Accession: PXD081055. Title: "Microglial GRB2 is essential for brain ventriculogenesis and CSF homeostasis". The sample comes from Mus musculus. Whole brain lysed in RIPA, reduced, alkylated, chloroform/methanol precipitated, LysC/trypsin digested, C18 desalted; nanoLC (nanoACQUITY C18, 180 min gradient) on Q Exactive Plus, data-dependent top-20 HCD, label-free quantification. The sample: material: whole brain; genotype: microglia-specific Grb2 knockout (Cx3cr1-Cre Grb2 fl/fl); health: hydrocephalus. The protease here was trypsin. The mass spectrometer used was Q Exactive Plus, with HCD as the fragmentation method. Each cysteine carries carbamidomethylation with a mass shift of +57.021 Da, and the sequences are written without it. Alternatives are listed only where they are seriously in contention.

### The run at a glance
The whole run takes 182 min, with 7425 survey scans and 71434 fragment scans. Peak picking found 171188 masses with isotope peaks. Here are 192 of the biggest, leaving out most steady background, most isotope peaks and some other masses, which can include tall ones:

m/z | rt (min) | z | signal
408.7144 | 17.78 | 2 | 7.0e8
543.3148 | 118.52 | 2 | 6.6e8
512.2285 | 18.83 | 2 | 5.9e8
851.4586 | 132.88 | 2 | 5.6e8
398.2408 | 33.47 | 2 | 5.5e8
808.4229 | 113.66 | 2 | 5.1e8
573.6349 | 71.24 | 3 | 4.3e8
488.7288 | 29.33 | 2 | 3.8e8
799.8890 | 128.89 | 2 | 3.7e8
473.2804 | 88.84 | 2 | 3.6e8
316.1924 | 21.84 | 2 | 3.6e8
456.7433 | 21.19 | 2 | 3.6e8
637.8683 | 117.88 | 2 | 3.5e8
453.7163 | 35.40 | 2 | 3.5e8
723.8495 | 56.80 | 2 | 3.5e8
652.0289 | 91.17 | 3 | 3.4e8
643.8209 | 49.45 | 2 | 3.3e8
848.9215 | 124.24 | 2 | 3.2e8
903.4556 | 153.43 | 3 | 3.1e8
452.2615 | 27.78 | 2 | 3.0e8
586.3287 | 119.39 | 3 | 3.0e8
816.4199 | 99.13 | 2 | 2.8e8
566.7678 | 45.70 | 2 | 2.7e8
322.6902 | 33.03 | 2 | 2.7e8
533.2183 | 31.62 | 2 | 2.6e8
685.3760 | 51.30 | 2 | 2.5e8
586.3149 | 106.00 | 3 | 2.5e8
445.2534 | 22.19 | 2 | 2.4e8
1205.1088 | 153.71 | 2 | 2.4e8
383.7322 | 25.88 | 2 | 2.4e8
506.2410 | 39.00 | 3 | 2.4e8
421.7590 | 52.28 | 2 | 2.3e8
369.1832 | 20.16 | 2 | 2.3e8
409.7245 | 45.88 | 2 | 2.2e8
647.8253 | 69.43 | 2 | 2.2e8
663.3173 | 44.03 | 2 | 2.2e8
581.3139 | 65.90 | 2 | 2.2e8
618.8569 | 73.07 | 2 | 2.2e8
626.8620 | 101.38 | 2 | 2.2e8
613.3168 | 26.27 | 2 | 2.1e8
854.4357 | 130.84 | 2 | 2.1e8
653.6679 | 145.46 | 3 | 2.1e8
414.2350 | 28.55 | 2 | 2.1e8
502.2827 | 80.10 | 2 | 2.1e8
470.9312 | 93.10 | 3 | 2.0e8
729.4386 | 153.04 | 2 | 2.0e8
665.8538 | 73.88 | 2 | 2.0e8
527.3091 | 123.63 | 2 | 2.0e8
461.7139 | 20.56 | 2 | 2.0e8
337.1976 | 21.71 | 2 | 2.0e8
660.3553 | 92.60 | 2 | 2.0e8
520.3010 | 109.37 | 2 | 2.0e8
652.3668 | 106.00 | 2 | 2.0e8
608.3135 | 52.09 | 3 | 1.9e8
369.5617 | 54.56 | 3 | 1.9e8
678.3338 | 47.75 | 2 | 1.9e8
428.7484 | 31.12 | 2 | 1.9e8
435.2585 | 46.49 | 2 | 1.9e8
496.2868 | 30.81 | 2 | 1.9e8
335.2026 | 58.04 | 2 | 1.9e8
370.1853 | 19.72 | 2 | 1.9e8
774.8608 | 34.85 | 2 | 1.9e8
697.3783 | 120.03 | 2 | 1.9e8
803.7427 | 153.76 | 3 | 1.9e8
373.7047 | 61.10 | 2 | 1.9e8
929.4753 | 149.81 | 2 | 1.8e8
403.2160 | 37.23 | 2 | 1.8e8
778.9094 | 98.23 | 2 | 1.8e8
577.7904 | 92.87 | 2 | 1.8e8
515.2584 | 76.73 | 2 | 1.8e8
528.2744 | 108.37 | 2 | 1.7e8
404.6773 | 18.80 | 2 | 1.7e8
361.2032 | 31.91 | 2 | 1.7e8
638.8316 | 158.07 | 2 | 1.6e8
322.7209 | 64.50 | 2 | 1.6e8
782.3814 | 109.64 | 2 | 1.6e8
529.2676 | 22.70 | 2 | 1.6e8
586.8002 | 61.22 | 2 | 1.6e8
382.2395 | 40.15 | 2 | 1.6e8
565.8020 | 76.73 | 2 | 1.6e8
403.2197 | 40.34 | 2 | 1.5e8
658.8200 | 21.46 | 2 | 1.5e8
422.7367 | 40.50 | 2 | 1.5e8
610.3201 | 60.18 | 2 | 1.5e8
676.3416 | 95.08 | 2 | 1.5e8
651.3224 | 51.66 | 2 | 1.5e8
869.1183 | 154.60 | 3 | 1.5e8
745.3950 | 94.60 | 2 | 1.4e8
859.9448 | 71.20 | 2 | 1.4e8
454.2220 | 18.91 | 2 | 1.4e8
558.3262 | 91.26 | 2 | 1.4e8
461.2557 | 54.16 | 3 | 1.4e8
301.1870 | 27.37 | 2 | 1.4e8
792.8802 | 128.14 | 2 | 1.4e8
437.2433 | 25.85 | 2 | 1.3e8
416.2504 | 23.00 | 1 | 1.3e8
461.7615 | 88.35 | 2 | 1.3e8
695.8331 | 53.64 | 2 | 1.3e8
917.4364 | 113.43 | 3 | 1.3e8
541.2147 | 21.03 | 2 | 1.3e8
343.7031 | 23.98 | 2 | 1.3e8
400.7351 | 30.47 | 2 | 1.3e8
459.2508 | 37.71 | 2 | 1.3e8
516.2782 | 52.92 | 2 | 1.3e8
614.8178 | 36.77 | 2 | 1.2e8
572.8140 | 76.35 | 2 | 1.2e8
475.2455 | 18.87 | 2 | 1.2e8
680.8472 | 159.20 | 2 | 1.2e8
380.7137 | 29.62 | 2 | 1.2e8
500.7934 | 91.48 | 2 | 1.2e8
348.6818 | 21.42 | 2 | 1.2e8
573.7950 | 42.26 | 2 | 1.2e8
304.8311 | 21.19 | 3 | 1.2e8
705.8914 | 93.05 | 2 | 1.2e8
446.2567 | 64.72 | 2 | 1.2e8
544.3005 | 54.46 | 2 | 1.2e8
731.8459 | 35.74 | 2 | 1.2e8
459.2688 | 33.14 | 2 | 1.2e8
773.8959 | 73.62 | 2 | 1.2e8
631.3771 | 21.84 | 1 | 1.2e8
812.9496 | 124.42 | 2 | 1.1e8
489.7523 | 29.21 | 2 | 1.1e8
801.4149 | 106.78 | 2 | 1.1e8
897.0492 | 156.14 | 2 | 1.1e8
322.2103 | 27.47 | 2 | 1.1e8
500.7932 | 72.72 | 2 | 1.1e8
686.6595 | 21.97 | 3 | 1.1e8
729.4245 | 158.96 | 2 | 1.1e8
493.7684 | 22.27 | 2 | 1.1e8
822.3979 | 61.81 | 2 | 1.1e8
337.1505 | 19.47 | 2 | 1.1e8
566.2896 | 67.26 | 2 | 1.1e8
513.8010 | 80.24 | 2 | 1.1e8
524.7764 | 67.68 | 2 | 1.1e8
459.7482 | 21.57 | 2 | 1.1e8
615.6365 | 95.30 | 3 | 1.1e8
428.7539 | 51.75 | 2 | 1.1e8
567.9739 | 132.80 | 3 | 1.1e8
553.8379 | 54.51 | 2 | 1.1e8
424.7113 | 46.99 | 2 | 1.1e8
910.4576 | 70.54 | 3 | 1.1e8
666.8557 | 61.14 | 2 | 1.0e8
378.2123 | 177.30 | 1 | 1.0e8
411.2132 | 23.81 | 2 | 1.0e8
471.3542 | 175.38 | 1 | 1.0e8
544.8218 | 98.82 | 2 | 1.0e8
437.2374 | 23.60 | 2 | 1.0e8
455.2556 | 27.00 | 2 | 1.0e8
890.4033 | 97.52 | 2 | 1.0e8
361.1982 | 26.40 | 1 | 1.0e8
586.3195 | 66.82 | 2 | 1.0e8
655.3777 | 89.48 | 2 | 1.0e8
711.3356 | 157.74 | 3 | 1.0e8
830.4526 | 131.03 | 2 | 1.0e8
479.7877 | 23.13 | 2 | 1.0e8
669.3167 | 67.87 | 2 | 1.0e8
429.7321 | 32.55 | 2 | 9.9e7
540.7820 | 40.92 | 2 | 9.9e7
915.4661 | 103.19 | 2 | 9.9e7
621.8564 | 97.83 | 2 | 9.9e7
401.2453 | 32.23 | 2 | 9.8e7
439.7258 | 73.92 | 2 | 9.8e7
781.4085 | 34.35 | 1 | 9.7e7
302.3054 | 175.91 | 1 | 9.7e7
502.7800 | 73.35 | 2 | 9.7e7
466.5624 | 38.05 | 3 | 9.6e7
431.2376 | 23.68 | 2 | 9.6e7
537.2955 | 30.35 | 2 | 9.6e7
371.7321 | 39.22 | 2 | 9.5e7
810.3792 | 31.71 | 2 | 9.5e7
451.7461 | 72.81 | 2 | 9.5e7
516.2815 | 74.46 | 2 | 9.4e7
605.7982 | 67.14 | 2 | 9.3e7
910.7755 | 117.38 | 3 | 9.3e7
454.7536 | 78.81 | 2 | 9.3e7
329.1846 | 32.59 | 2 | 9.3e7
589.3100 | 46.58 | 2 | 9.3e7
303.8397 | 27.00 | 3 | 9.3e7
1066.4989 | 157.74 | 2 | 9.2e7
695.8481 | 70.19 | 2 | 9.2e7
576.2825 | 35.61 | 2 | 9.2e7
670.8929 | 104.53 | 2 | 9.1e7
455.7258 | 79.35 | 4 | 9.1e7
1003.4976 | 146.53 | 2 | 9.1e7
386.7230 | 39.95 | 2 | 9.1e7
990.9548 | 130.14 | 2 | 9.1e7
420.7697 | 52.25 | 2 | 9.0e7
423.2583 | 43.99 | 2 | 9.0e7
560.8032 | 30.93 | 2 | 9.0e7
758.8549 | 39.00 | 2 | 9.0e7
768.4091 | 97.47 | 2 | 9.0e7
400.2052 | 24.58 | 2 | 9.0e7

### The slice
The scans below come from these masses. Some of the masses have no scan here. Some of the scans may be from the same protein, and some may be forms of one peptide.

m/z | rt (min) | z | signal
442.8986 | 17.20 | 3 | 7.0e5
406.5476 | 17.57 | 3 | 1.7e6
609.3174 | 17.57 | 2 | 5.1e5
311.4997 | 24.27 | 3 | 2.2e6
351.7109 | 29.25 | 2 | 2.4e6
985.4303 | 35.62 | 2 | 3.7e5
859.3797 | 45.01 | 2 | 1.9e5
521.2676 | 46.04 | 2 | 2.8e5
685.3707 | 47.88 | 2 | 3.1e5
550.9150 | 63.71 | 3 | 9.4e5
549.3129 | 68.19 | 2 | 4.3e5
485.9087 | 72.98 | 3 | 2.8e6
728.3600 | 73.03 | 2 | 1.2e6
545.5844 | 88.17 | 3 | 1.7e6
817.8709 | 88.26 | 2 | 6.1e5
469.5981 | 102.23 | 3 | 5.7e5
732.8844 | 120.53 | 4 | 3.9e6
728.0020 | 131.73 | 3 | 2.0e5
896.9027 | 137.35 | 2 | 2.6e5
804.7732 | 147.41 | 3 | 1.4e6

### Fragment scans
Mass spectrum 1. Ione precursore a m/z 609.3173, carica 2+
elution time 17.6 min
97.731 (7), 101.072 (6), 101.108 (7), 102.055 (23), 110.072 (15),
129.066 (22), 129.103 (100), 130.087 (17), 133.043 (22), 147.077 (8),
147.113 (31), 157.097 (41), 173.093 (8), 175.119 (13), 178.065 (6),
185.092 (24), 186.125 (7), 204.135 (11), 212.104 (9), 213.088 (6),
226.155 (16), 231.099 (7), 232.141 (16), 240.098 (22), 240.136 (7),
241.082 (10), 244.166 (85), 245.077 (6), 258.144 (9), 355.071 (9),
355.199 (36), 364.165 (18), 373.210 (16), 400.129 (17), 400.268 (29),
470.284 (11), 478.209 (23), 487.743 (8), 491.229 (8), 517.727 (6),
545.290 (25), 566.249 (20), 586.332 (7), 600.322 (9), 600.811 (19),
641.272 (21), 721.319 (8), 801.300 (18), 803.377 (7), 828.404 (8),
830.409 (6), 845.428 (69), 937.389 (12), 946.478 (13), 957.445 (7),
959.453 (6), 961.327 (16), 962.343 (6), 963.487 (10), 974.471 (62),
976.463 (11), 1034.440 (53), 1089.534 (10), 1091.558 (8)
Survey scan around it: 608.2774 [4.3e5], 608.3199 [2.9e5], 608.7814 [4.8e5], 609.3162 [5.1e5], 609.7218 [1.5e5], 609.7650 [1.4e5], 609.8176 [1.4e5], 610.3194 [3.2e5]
First choice: KANRPYDEPK 99%
Source protein: Calretinin (Calb2, Q08331)
Annotated peaks: 101.108: a(1), 102.055: immonium E, 129.103: y(1)-H2O, 130.087: y(1)-NH3, 147.113: y(1), 226.155: y(2)-H2O, 244.166: y(2), 355.199: y(3)-H2O, 373.210: y(3), 470.284: b(4), 487.743: b(8)++, 600.811: precursor-NH3++, 828.404: b(7)-NH3, 845.428: b(7), 946.478: a(8), 957.445: b(8)-NH3, 974.471: b(8), 1089.534: y(9)

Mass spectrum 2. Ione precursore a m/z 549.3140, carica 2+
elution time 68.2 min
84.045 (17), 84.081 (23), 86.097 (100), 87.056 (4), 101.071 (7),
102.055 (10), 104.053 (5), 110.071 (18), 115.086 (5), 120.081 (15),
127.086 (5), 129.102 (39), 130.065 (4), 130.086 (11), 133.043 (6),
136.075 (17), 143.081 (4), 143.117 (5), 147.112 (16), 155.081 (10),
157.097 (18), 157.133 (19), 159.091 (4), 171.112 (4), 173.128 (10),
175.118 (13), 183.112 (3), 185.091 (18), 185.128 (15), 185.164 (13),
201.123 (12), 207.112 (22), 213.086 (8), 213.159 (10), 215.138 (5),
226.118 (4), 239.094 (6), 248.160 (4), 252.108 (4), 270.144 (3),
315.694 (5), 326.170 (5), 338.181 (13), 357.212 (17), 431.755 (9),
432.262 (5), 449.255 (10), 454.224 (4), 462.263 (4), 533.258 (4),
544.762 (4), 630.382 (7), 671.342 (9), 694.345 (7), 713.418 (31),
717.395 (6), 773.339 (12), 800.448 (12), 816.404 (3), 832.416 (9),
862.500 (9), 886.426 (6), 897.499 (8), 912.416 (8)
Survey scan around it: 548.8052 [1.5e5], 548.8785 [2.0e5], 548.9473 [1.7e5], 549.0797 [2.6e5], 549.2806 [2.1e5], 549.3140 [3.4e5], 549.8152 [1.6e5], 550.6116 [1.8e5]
First choice: ISPSPELNLK 90%
Source protein: Zinc finger protein 638 (Znf638, Q61464)
Annotated peaks: 84.045: immonium E-H2O, 84.081: immonium K-NH3, 86.097: immonium L/I, 87.056: immonium N, 102.055: immonium E, 129.102: y(1)-H2O, 130.086: y(1)-NH3, 147.112: y(1), 173.128: a(2), 183.112: b(2)-H2O, 201.123: b(2), 357.212: y(6)++, 449.255: y(8)++, 713.418: y(6), 800.448: y(7), 897.499: y(8)

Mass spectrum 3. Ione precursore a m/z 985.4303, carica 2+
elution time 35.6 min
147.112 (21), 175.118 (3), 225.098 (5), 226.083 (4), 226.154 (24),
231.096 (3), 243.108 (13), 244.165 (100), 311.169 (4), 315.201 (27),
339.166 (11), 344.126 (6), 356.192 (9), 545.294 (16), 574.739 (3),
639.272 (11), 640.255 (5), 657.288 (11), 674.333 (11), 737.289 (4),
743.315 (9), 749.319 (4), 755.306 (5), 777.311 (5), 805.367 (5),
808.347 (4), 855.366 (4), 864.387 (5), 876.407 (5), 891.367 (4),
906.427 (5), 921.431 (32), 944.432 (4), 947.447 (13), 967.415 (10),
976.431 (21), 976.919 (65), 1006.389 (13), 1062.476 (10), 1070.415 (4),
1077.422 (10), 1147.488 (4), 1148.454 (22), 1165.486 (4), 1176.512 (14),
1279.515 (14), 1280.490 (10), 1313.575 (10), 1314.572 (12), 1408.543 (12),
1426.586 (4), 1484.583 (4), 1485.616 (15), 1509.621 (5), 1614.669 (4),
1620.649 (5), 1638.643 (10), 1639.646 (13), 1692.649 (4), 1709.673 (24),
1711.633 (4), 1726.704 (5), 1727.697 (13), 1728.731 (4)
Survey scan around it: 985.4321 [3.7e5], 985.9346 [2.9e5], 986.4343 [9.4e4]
First choice: QNLEGDHNDAAMETEAPK 99%
Source protein: Heat shock 70 kDa protein 4L (Hspa4l, P48722)
Annotated peaks: 147.112: y(1), 225.098: b(2)-H2O, 226.083: b(2)-NH3, 226.154: y(2)-H2O, 231.096: internal-ET, 243.108: b(2), 244.165: y(2), 315.201: y(3), 339.166: b(3)-NH3, 356.192: b(3), 545.294: y(5), 574.739: b(11)-NH3++, 639.272: b(6)-H2O, 640.255: b(6)-NH3, 657.288: b(6), 674.333: y(6), 743.315: y(14)++, 755.306: b(14)-NH3++, 777.311: b(7)-NH3, 805.367: y(7), 855.366: y(16)-H2O++, 864.387: y(16)++, 876.407: y(8), 891.367: b(8)-NH3, 947.447: y(9), 976.431: precursor-H2O++, 976.919: precursor-NH3++, 1006.389: b(9)-NH3, 1062.476: y(10), 1077.422: b(10)-NH3, 1147.488: b(11)-H2O, 1148.454: b(11)-NH3, 1165.486: b(11), 1176.512: y(11), 1313.575: y(12), 1314.572: y(12) isotope, 1408.543: b(13)-NH3, 1485.616: y(14), 1614.669: y(15), 1638.643: b(15)-NH3, 1639.646: b(15)-NH3 isotope, 1709.673: b(16)-NH3, 1726.704: b(16)

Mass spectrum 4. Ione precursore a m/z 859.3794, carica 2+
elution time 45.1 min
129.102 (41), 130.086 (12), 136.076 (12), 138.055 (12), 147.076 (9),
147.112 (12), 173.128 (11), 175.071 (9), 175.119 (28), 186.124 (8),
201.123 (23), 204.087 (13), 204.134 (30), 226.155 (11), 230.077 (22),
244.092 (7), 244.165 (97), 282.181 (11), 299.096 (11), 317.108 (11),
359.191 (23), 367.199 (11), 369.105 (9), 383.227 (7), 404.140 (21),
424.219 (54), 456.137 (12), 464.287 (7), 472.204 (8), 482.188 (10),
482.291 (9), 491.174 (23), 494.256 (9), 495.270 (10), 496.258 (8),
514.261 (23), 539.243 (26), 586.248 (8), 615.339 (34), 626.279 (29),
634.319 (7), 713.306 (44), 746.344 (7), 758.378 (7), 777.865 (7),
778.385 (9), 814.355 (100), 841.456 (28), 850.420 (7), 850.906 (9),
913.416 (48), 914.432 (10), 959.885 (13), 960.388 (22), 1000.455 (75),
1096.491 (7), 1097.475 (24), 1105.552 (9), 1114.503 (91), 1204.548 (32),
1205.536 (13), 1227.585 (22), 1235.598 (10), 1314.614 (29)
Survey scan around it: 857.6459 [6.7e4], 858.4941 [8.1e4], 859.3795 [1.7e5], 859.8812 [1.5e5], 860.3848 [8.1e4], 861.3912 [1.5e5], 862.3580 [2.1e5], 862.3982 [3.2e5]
First choice: SSNDSLNSVTSSDGYGK 99%
Source protein: Adenomatous polyposis coli protein (Apc, Q61315)
Annotated peaks: 129.102: y(1)-H2O, 130.086: y(1)-NH3, 136.076: immonium Y, 147.076: a(2), 147.112: y(1), 173.128: internal-SL-CO, 175.071: b(2), 186.124: y(2)-H2O, 201.123: internal-SL, 204.134: y(2), 230.077: internal-ND, 299.096: internal-SND-H2O, 317.108: internal-SND, 367.199: y(3), 404.140: b(4), 424.219: y(4), 491.174: b(5), 539.243: y(5), 586.248: b(6)-H2O, 626.279: y(6), 713.306: y(7), 814.355: y(8), 913.416: y(9), 1000.455: y(10), 1096.491: y(11)-H2O, 1097.475: y(11)-NH3, 1114.503: y(11), 1227.585: y(12), 1314.614: y(13)

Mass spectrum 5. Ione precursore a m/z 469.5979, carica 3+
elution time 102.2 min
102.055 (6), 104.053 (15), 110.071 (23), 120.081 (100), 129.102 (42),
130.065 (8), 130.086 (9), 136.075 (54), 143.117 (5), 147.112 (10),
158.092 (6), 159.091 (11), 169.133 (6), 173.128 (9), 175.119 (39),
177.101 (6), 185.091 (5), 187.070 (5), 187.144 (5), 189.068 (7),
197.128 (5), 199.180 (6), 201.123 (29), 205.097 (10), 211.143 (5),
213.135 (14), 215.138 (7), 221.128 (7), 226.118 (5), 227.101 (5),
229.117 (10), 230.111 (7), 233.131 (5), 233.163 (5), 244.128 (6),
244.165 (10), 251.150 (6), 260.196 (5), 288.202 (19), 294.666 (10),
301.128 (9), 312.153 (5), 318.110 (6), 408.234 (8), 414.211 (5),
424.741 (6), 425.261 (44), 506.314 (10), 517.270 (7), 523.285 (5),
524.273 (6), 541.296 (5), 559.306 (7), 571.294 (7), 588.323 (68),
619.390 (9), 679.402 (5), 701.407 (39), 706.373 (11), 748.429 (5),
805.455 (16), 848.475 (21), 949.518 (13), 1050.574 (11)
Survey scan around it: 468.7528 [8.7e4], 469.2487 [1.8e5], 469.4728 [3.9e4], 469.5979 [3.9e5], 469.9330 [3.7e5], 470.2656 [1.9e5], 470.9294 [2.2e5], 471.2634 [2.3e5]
First choice: KDLTTFLYHLR 99%
Source protein: Solute carrier family 12 member 5 (Slc12a5, Q91V14)
Annotated peaks: 110.071: immonium H, 120.081: immonium F, 136.075: immonium Y, 158.092: y(1)-NH3, 175.119: y(1), 187.144: internal-LT-CO, 197.128: internal-LT-H2O, 201.123: internal-DL-CO, 213.135: y(3)++, 215.138: internal-LT, 226.118: b(2)-H2O, 227.101: b(2)-NH3, 229.117: internal-DL, 244.128: b(2), 251.150: internal-HL, 288.202: y(2), 294.666: y(4)++, 301.128: internal-YH, 408.234: y(3)-NH3, 414.211: internal-LYH, 424.741: y(6)++, 425.261: y(3), 517.270: y(8)-NH3++, 541.296: b(5)-H2O, 559.306: b(5), 571.294: y(4)-NH3, 588.323: y(4), 701.407: y(5), 706.373: b(6), 848.475: y(6), 949.518: y(7), 1050.574: y(8)

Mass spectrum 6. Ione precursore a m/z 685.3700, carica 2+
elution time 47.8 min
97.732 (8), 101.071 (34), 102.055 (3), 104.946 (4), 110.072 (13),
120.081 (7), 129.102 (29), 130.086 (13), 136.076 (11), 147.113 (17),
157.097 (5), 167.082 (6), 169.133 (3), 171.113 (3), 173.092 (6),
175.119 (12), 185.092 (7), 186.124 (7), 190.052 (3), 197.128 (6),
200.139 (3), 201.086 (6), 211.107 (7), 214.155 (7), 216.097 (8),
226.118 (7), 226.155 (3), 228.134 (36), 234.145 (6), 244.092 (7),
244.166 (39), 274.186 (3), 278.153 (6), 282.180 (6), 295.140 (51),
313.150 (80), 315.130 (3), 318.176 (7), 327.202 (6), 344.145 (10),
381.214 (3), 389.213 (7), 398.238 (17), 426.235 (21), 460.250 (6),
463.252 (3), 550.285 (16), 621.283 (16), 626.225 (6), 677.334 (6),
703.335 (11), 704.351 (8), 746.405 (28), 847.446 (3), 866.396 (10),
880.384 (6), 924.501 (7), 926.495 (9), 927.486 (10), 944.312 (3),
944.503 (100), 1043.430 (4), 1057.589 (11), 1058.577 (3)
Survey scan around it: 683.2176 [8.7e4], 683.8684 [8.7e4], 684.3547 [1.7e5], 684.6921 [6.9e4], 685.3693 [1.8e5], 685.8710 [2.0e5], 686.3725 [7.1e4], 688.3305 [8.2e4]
First choice: PSQIPTPVSTNTK 99%
Source protein: Adenomatous polyposis coli protein (Apc, Q61315)
Annotated peaks: 101.071: immonium Q, 129.102: y(1)-H2O, 130.086: y(1)-NH3, 147.113: y(1), 157.097: a(2), 167.082: b(2)-H2O, 169.133: internal-PV-CO, 185.092: b(2), 197.128: internal-PV, 216.097: internal-SQ, 295.140: b(3)-H2O, 313.150: b(3), 398.238: a(4), 426.235: b(4), 463.252: y(4), 550.285: y(5), 746.405: y(7), 847.446: y(8), 926.495: y(9)-H2O, 927.486: y(9)-NH3, 944.503: y(9), 1057.589: y(10)

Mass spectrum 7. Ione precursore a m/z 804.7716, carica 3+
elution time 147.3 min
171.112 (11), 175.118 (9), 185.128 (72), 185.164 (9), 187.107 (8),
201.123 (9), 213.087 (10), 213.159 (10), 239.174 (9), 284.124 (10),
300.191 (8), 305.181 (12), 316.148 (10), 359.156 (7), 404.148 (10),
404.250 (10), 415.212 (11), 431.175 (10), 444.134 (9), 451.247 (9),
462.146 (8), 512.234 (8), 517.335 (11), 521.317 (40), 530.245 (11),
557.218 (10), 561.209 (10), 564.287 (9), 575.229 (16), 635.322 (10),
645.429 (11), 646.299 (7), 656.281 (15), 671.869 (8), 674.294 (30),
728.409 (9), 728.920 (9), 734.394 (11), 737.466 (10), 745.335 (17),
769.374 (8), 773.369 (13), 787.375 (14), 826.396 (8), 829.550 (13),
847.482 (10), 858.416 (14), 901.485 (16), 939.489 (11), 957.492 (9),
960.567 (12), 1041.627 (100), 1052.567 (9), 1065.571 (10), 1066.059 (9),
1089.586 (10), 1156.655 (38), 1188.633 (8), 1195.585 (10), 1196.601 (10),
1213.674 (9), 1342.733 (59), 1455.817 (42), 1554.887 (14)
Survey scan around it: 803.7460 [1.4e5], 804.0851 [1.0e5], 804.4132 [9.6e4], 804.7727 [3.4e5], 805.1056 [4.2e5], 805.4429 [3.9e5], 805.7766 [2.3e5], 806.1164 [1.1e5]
First choice: IAVGSDSDLVIWDPDALKIVSAK 99%
Source protein: Dihydropyrimidinase-related protein 3 (Dpysl3, Q62188)
Annotated peaks: 171.112: internal-AV, 185.128: b(2), 185.164: internal-LV-CO, 187.107: internal-VS, 201.123: y(2)-NH3, 213.087: internal-DP, 213.159: internal-LV, 284.124: internal-PDA, 300.191: internal-IVS, 305.181: y(3), 316.148: internal-SDL, 359.156: internal-VGSD, 404.250: y(4), 431.175: internal-DSDL, 517.335: y(5), 521.317: y(10)++, 645.429: y(6), 671.869: y(12)++, 728.409: y(13)++, 745.335: b(8), 829.550: y(8), 858.416: b(9), 957.492: b(10), 1041.627: y(10), 1052.567: b(11)-H2O, 1156.655: y(11), 1342.733: y(12), 1455.817: y(13), 1554.887: y(14)

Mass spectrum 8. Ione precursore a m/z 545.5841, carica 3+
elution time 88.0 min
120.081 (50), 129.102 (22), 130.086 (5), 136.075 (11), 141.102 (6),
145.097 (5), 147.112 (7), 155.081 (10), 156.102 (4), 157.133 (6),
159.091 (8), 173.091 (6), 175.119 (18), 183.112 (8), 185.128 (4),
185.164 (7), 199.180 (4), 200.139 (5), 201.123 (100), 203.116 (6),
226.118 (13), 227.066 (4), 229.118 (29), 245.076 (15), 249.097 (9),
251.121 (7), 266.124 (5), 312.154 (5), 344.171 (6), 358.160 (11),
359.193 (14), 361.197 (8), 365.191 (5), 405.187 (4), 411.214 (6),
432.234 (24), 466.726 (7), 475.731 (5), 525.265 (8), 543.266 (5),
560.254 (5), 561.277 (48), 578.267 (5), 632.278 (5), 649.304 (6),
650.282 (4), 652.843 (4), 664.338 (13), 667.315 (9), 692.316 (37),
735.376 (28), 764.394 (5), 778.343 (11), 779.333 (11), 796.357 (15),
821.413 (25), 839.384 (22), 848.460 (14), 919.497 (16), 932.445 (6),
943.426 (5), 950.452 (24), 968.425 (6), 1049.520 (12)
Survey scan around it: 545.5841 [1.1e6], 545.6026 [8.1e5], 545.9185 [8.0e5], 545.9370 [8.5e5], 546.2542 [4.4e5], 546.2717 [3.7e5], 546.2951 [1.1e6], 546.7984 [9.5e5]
First choice: QHVGSSAEFMEAWR 99%
Source protein: Calretinin (Calb2, Q08331)
Annotated peaks: 120.081: immonium F, 159.091: immonium W, 175.119: y(1), 249.097: b(2)-NH3, 266.124: b(2), 344.171: y(2)-NH3, 361.197: y(2), 365.191: b(3), 405.187: b(4)-NH3, 432.234: y(3), 543.266: y(4)-H2O, 561.277: y(4), 578.267: b(6)-H2O, 649.304: b(7)-H2O, 650.282: b(7)-NH3, 667.315: b(7), 692.316: y(5), 778.343: b(8)-H2O, 779.333: b(8)-NH3, 796.357: b(8), 839.384: y(6), 943.426: b(9), 968.425: y(7)
Likely interfering peptide: DLEDIVEGGGYKPDK [z=3] - 147.112: y(1), 229.118: b(2), 358.160: b(3), 359.193: y(3), 764.394: y(7), 821.413: y(8), 950.452: y(9), 1049.520: y(10)

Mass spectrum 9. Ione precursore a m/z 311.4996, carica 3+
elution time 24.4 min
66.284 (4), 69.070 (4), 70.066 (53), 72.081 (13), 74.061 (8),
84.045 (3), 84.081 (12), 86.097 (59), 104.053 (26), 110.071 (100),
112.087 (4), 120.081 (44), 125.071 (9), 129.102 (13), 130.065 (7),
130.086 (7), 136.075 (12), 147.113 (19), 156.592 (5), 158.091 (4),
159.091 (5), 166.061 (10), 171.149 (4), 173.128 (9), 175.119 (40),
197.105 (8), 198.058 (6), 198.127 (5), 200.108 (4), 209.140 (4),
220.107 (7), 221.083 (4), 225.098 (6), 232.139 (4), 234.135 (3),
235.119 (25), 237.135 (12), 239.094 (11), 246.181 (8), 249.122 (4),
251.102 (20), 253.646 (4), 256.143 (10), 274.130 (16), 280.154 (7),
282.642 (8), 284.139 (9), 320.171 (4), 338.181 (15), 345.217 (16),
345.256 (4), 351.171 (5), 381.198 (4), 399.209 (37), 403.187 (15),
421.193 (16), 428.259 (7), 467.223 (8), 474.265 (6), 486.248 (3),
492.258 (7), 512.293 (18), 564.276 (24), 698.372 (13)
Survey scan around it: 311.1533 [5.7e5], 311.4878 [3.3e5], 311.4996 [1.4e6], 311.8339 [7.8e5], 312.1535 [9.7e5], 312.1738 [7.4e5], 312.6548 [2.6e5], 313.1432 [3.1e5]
First choice: HPWISHR 99%
Source protein: Calcium/calmodulin-dependent protein kinase type II subunit alpha (Camk2a, P11798)
Annotated peaks: 70.066: immonium P, 86.097: immonium L/I, 110.071: immonium H, 112.087: immonium R-NH3, 156.592: y(2)++, 158.091: y(1)-NH3, 159.091: immonium W, 175.119: y(1), 197.105: internal-SH-CO, 200.108: y(3)++, 225.098: internal-SH, 235.119: b(2), 256.143: internal-PW-CO, 284.139: internal-PW, 320.171: internal-ISH-H2O, 338.181: internal-ISH, 381.198: y(3)-H2O, 399.209: y(3), 403.187: b(3)-H2O, 421.193: b(3), 512.293: y(4), 698.372: y(5)

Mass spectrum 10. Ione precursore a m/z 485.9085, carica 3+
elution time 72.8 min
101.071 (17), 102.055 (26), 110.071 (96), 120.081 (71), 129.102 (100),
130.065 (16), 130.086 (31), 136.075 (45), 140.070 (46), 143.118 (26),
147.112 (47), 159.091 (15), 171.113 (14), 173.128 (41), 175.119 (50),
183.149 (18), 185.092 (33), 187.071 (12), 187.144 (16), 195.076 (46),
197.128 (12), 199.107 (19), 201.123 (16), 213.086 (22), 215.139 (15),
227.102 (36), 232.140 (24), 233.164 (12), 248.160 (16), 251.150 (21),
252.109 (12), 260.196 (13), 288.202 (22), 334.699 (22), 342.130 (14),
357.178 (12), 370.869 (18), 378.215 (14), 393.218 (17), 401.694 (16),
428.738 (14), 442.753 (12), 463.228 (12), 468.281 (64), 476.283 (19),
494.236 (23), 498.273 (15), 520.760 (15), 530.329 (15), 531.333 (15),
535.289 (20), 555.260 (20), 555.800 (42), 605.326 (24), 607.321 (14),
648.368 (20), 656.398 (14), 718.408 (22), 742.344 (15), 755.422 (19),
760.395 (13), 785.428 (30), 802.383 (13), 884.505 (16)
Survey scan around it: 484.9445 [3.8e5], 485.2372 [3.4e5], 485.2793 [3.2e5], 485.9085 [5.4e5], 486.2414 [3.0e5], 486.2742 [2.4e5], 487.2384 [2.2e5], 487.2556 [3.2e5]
First choice: ETDPEVHLTWTK 99%
Source protein: Solute carrier family 12 member 5 (Slc12a5, Q91V14)
Annotated peaks: 102.055: a(1), 110.071: immonium H, 129.102: y(1)-H2O, 130.086: y(1)-NH3, 147.112: y(1), 159.091: immonium W, 213.086: b(2)-H2O, 248.160: y(2), 342.130: internal-DPE, 370.869: y(9)+++, 393.218: y(6)++, 442.753: y(7)++, 463.228: internal-PEVH, 498.273: y(8)-H2O++, 535.289: y(4), 555.800: y(9)++, 648.368: y(5), 785.428: y(6), 884.505: y(7)
Likely interfering peptide: HNEIIKLETSIR [z=3] - 175.119: y(1), 252.109: b(2), 288.202: y(2), 476.283: y(4), 494.236: b(4), 605.326: y(5), 607.321: b(5), 718.408: y(6)

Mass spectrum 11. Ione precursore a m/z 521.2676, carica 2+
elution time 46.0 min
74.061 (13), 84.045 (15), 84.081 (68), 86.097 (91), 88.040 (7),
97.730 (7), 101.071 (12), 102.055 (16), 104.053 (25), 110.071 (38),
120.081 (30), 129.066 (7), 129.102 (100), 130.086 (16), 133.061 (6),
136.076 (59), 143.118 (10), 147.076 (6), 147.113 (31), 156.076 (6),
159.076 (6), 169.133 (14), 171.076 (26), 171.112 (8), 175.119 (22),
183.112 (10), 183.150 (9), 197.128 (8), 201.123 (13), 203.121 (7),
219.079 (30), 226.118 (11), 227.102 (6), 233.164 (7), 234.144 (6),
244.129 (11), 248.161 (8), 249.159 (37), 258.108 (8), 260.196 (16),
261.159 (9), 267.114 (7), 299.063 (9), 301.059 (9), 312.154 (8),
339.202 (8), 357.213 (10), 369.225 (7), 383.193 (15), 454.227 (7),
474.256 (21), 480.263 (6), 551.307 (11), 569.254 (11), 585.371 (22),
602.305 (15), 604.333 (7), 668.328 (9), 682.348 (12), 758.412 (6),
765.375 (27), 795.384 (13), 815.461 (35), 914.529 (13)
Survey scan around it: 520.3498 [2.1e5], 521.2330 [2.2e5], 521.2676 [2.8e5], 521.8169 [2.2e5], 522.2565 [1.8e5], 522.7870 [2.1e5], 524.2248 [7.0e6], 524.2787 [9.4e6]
First choice: YIPVDSYGK 99%
Source protein: GDP-fucose protein O-fucosyltransferase 4 (Fut11, Q8BHC9)
Annotated peaks: 84.081: immonium K-NH3, 86.097: immonium L/I, 88.040: immonium D, 129.102: y(1)-H2O, 130.086: y(1)-NH3, 136.076: immonium Y, 147.113: y(1), 249.159: a(2), 312.154: internal-PVD, 383.193: y(7)++, 454.227: y(4), 569.254: y(5), 668.328: y(6), 765.375: y(7)

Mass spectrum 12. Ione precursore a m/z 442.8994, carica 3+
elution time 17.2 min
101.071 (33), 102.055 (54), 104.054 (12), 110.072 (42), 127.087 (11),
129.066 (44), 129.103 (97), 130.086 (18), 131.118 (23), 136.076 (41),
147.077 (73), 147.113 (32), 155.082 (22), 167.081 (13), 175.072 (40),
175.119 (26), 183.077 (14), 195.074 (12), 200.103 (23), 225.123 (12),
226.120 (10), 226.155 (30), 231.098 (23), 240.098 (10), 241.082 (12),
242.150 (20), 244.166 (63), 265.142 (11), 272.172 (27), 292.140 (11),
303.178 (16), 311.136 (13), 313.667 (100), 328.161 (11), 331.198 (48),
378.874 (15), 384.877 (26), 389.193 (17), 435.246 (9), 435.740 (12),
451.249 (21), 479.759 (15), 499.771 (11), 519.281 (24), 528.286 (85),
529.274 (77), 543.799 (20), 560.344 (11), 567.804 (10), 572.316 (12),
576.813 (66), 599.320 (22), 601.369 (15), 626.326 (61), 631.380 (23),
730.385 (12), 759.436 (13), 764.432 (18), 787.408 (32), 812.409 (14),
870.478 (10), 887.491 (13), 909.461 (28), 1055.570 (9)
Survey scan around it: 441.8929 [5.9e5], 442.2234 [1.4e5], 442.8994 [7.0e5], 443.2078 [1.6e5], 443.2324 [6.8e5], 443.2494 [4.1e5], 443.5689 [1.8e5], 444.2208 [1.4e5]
First choice: SSPPGHYTQKPK 99%
Source protein: OCIA domain-containing protein 1 (Ociad1, Q9CRD0)
Annotated peaks: 101.071: immonium Q, 110.072: immonium H, 129.103: y(1)-H2O, 130.086: y(1)-NH3, 136.076: immonium Y, 147.077: a(2), 147.113: y(1), 175.072: b(2), 226.155: y(2)-H2O, 242.150: y(4)-NH3++, 244.166: y(2), 292.140: internal-PGH, 384.877: y(10)+++, 389.193: internal-PPGH, 451.249: y(7)++, 479.759: y(8)++, 519.281: y(9)-H2O++, 528.286: y(9)++, 567.804: y(10)-H2O++, 576.813: y(10)++, 601.369: y(5), 764.432: y(6), 1055.570: y(9)
Likely interfering peptide: IQAQQQATKPSK [z=3] - 331.198: y(3), 560.344: y(5), 631.380: y(6), 759.436: y(7), 887.491: y(8)

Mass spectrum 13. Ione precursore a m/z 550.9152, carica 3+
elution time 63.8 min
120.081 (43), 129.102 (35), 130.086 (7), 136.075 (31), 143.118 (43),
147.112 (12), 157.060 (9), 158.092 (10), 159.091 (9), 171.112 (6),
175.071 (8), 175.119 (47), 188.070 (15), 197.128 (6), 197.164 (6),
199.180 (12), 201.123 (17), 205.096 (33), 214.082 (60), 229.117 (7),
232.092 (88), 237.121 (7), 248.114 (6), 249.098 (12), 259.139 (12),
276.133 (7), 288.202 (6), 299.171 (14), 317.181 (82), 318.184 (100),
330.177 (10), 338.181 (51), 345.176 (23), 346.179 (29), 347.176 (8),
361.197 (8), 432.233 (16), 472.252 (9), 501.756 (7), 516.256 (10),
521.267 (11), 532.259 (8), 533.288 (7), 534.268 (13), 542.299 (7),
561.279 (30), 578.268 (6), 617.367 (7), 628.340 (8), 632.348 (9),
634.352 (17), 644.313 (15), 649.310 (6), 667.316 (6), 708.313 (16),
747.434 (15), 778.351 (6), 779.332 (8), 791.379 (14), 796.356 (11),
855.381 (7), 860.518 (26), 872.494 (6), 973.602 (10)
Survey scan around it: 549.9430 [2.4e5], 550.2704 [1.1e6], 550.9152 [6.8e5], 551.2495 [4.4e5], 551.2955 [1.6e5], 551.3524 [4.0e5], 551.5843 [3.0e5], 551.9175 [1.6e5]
Relative to scan 8, this peptide measures about 15.99 Da heavier. The peaks in common include scan 8's b(7), b(8), y(1), y(2), y(3) and y(4). Shifted by that mass: that scan's y(5) to 708.313, y(6) to 855.381.
First choice: QHVGSSAEFM[Oxidation]EAWR 99%
Source protein: Calretinin (Calb2, Q08331)
Annotated peaks: 120.081: immonium F, 158.092: y(1)-NH3, 159.091: immonium W, 175.119: y(1), 214.082: internal-GSS-H2O, 232.092: internal-GSS, 248.114: b(2)-H2O, 249.098: b(2)-NH3, 361.197: y(2), 432.233: y(3), 561.279: y(4), 578.268: b(6)-H2O, 644.313: y(5)-CH4SO, 649.310: b(7)-H2O, 667.316: b(7), 708.313: y(5), 778.351: b(8)-H2O, 779.332: b(8)-NH3, 791.379: y(6)-CH4SO, 796.356: b(8), 855.381: y(6)

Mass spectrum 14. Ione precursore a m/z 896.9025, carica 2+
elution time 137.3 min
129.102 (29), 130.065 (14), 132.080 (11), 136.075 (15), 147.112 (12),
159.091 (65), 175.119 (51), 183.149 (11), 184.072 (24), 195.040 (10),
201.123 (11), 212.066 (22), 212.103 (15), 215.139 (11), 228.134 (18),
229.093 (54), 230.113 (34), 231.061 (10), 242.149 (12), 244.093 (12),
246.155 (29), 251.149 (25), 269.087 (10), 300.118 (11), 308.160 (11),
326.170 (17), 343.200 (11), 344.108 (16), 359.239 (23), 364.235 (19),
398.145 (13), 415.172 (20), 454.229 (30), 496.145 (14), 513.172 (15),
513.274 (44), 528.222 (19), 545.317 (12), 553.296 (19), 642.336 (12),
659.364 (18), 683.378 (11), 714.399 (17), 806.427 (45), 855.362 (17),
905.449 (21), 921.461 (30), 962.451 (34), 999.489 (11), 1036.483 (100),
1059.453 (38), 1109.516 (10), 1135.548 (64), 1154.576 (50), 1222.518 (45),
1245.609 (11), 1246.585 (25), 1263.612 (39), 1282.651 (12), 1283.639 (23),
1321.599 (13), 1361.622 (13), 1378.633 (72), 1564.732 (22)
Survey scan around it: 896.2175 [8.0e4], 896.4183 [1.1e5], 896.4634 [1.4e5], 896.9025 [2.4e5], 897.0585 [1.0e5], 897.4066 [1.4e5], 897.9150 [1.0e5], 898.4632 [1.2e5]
First choice: NNWDQVDDFNWLAR 99%
Source protein: Tubulin-specific chaperone C (Tbcc, Q8VCN9)
Annotated peaks: 159.091: immonium W, 175.119: y(1), 212.066: b(2)-NH3, 228.134: internal-QV, 229.093: b(2), 231.061: internal-DD, 244.093: internal-DQ, 246.155: y(2), 359.239: y(3), 398.145: b(3)-NH3, 415.172: b(3), 513.172: b(4)-NH3, 545.317: y(4), 642.336: y(5)-NH3, 659.364: y(5), 806.427: y(6), 921.461: y(7), 1036.483: y(8), 1135.548: y(9), 1245.609: y(10)-H2O, 1246.585: y(10)-NH3, 1263.612: y(10), 1361.622: y(11)-NH3, 1378.633: y(11), 1564.732: y(12)

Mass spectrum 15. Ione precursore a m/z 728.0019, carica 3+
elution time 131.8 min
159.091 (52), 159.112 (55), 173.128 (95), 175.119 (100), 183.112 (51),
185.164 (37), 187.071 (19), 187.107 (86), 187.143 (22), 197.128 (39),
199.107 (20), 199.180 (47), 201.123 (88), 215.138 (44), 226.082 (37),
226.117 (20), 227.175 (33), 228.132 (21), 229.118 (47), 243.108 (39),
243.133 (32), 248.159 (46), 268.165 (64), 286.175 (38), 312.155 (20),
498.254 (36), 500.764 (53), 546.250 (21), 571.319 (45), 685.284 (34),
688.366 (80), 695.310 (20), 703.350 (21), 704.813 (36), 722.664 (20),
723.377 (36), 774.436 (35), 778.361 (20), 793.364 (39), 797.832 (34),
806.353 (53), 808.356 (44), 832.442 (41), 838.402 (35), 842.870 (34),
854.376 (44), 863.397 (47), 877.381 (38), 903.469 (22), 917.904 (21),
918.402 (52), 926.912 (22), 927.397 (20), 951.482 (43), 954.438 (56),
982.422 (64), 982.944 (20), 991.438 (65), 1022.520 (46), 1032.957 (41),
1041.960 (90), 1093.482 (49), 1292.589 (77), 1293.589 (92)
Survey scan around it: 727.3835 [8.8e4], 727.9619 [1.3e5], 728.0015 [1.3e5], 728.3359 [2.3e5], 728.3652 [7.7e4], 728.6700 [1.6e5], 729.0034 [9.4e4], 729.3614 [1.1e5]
First choice: VTEQLIEAISNGDFESYTK plus a potassium ion in place of a proton (+37.956 Da), site not determined 40% or something else 60%
Source protein: Calcium/calmodulin-dependent protein kinase type II subunit alpha (Camk2a, P11798), if the peptide is right
Annotated peaks: 173.128: a(2), 183.112: b(2)-H2O, 201.123: b(2), 248.159: y(2), 312.155: b(3)-H2O, 498.254: y(4), 797.832: y(14)-NH3++, 806.353: y(14)++, 854.376: y(15)-NH3++, 917.904: y(16)-H2O++, 918.402: y(16)-NH3++, 926.912: y(16)++, 982.422: y(17)-H2O++, 991.438: y(17)++, 1032.957: y(18)-H2O++, 1041.960: y(18)++, 1293.589: b(12)

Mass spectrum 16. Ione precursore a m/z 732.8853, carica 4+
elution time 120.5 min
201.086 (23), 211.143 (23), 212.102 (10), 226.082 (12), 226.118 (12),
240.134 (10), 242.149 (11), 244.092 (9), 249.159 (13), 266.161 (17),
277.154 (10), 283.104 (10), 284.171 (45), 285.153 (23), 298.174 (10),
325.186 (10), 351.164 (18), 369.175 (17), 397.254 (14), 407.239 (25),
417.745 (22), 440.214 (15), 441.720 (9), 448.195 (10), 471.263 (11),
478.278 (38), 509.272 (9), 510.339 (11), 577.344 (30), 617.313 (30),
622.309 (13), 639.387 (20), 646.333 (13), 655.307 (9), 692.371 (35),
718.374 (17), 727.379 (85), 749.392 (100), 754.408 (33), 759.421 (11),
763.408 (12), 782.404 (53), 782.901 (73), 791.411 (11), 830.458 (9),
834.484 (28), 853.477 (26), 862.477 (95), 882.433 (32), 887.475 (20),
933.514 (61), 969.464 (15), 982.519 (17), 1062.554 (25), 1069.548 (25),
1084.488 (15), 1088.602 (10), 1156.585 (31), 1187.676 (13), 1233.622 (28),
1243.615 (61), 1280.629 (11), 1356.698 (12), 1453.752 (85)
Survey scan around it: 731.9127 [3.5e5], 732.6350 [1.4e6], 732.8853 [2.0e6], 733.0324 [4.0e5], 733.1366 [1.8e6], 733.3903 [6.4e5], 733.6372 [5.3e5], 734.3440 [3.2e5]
First choice: AVVHAVDGIAENGIQPLSSSEVDELIHK as its M+1 isotope 90%
Annotated peaks: 201.086: internal-AE, 211.143: internal-PL, 226.082: internal-EN-H2O, 226.118: internal-QP, 242.149: internal-IQ, 244.092: internal-EN, 266.161: y(2)-H2O, 284.171: y(2), 285.153: internal-NGI, 298.174: internal-PLS, 397.254: y(3), 407.239: b(4), 478.278: b(5), 510.339: y(4), 577.344: b(6), 617.313: b(13)++, 622.309: y(11)++, 639.387: y(5), 692.371: b(7), 718.374: y(13)-H2O++, 727.379: y(13)++, 749.392: b(8), 754.408: y(6), 782.404: y(14)-H2O++, 782.901: y(14)-NH3++, 791.411: y(14)++, 834.484: a(9), 853.477: y(7), 862.477: b(9), 933.514: b(10), 982.519: y(8), 1062.554: b(11), 1069.548: y(9), 1156.585: y(10), 1233.622: b(13), 1243.615: y(11), 1356.698: y(12), 1453.752: y(13)

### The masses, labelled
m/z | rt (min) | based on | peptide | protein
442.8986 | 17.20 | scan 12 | SSPPGHYTQKPK | Ociad1
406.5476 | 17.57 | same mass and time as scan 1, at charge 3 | KANRPYDEPK | Calb2
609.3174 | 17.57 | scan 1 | KANRPYDEPK | Calb2
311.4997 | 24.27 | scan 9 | HPWISHR | Camk2a
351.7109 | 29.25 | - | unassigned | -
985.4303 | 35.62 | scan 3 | QNLEGDHNDAAMETEAPK | Hspa4l
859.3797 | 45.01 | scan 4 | SSNDSLNSVTSSDGYGK | Apc
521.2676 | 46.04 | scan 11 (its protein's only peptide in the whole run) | YIPVDSYGK | Fut11 (rests on one peptide)
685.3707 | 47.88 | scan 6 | PSQIPTPVSTNTK | Apc
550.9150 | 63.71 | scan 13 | QHVGSSAEFM[Oxidation]EAWR | Calb2
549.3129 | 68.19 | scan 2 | ISPSPELNLK | Znf638
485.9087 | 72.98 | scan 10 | ETDPEVHLTWTK | Slc12a5
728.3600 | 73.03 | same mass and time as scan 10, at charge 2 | ETDPEVHLTWTK | Slc12a5
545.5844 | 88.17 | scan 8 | QHVGSSAEFMEAWR | Calb2
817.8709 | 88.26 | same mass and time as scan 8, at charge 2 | QHVGSSAEFMEAWR | Calb2
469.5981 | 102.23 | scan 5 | KDLTTFLYHLR | Slc12a5
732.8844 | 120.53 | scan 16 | AVVHAVDGIAENGIQPLSSSEVDELIHK as its M+1 isotope | -
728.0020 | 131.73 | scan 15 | VTEQLIEAISNGDFESYTK + a potassium ion in place of a proton (+37.956 Da) (site open) (only a guess) | Camk2a, if the peptide is right
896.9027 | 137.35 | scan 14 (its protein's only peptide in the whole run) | NNWDQVDDFNWLAR | Tbcc (rests on one peptide)
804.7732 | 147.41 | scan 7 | IAVGSDSDLVIWDPDALKIVSAK | Dpysl3

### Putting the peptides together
- Scans 1, 8 and 13: 2 peptides of Calretinin (Calb2, Q08331). These scans cover residues 104-117 and 142-151 of its 271 residues.
- Scans 4 and 6: 2 peptides of Adenomatous polyposis coli protein (Apc, Q61315). These scans cover residues 957-973 and 2804-2816 of its 2845 residues.
- Scans 5 and 10: 2 peptides of Solute carrier family 12 member 5 (Slc12a5, Q91V14). These scans cover residues 896-906 and 1021-1032 of its 1138 residues.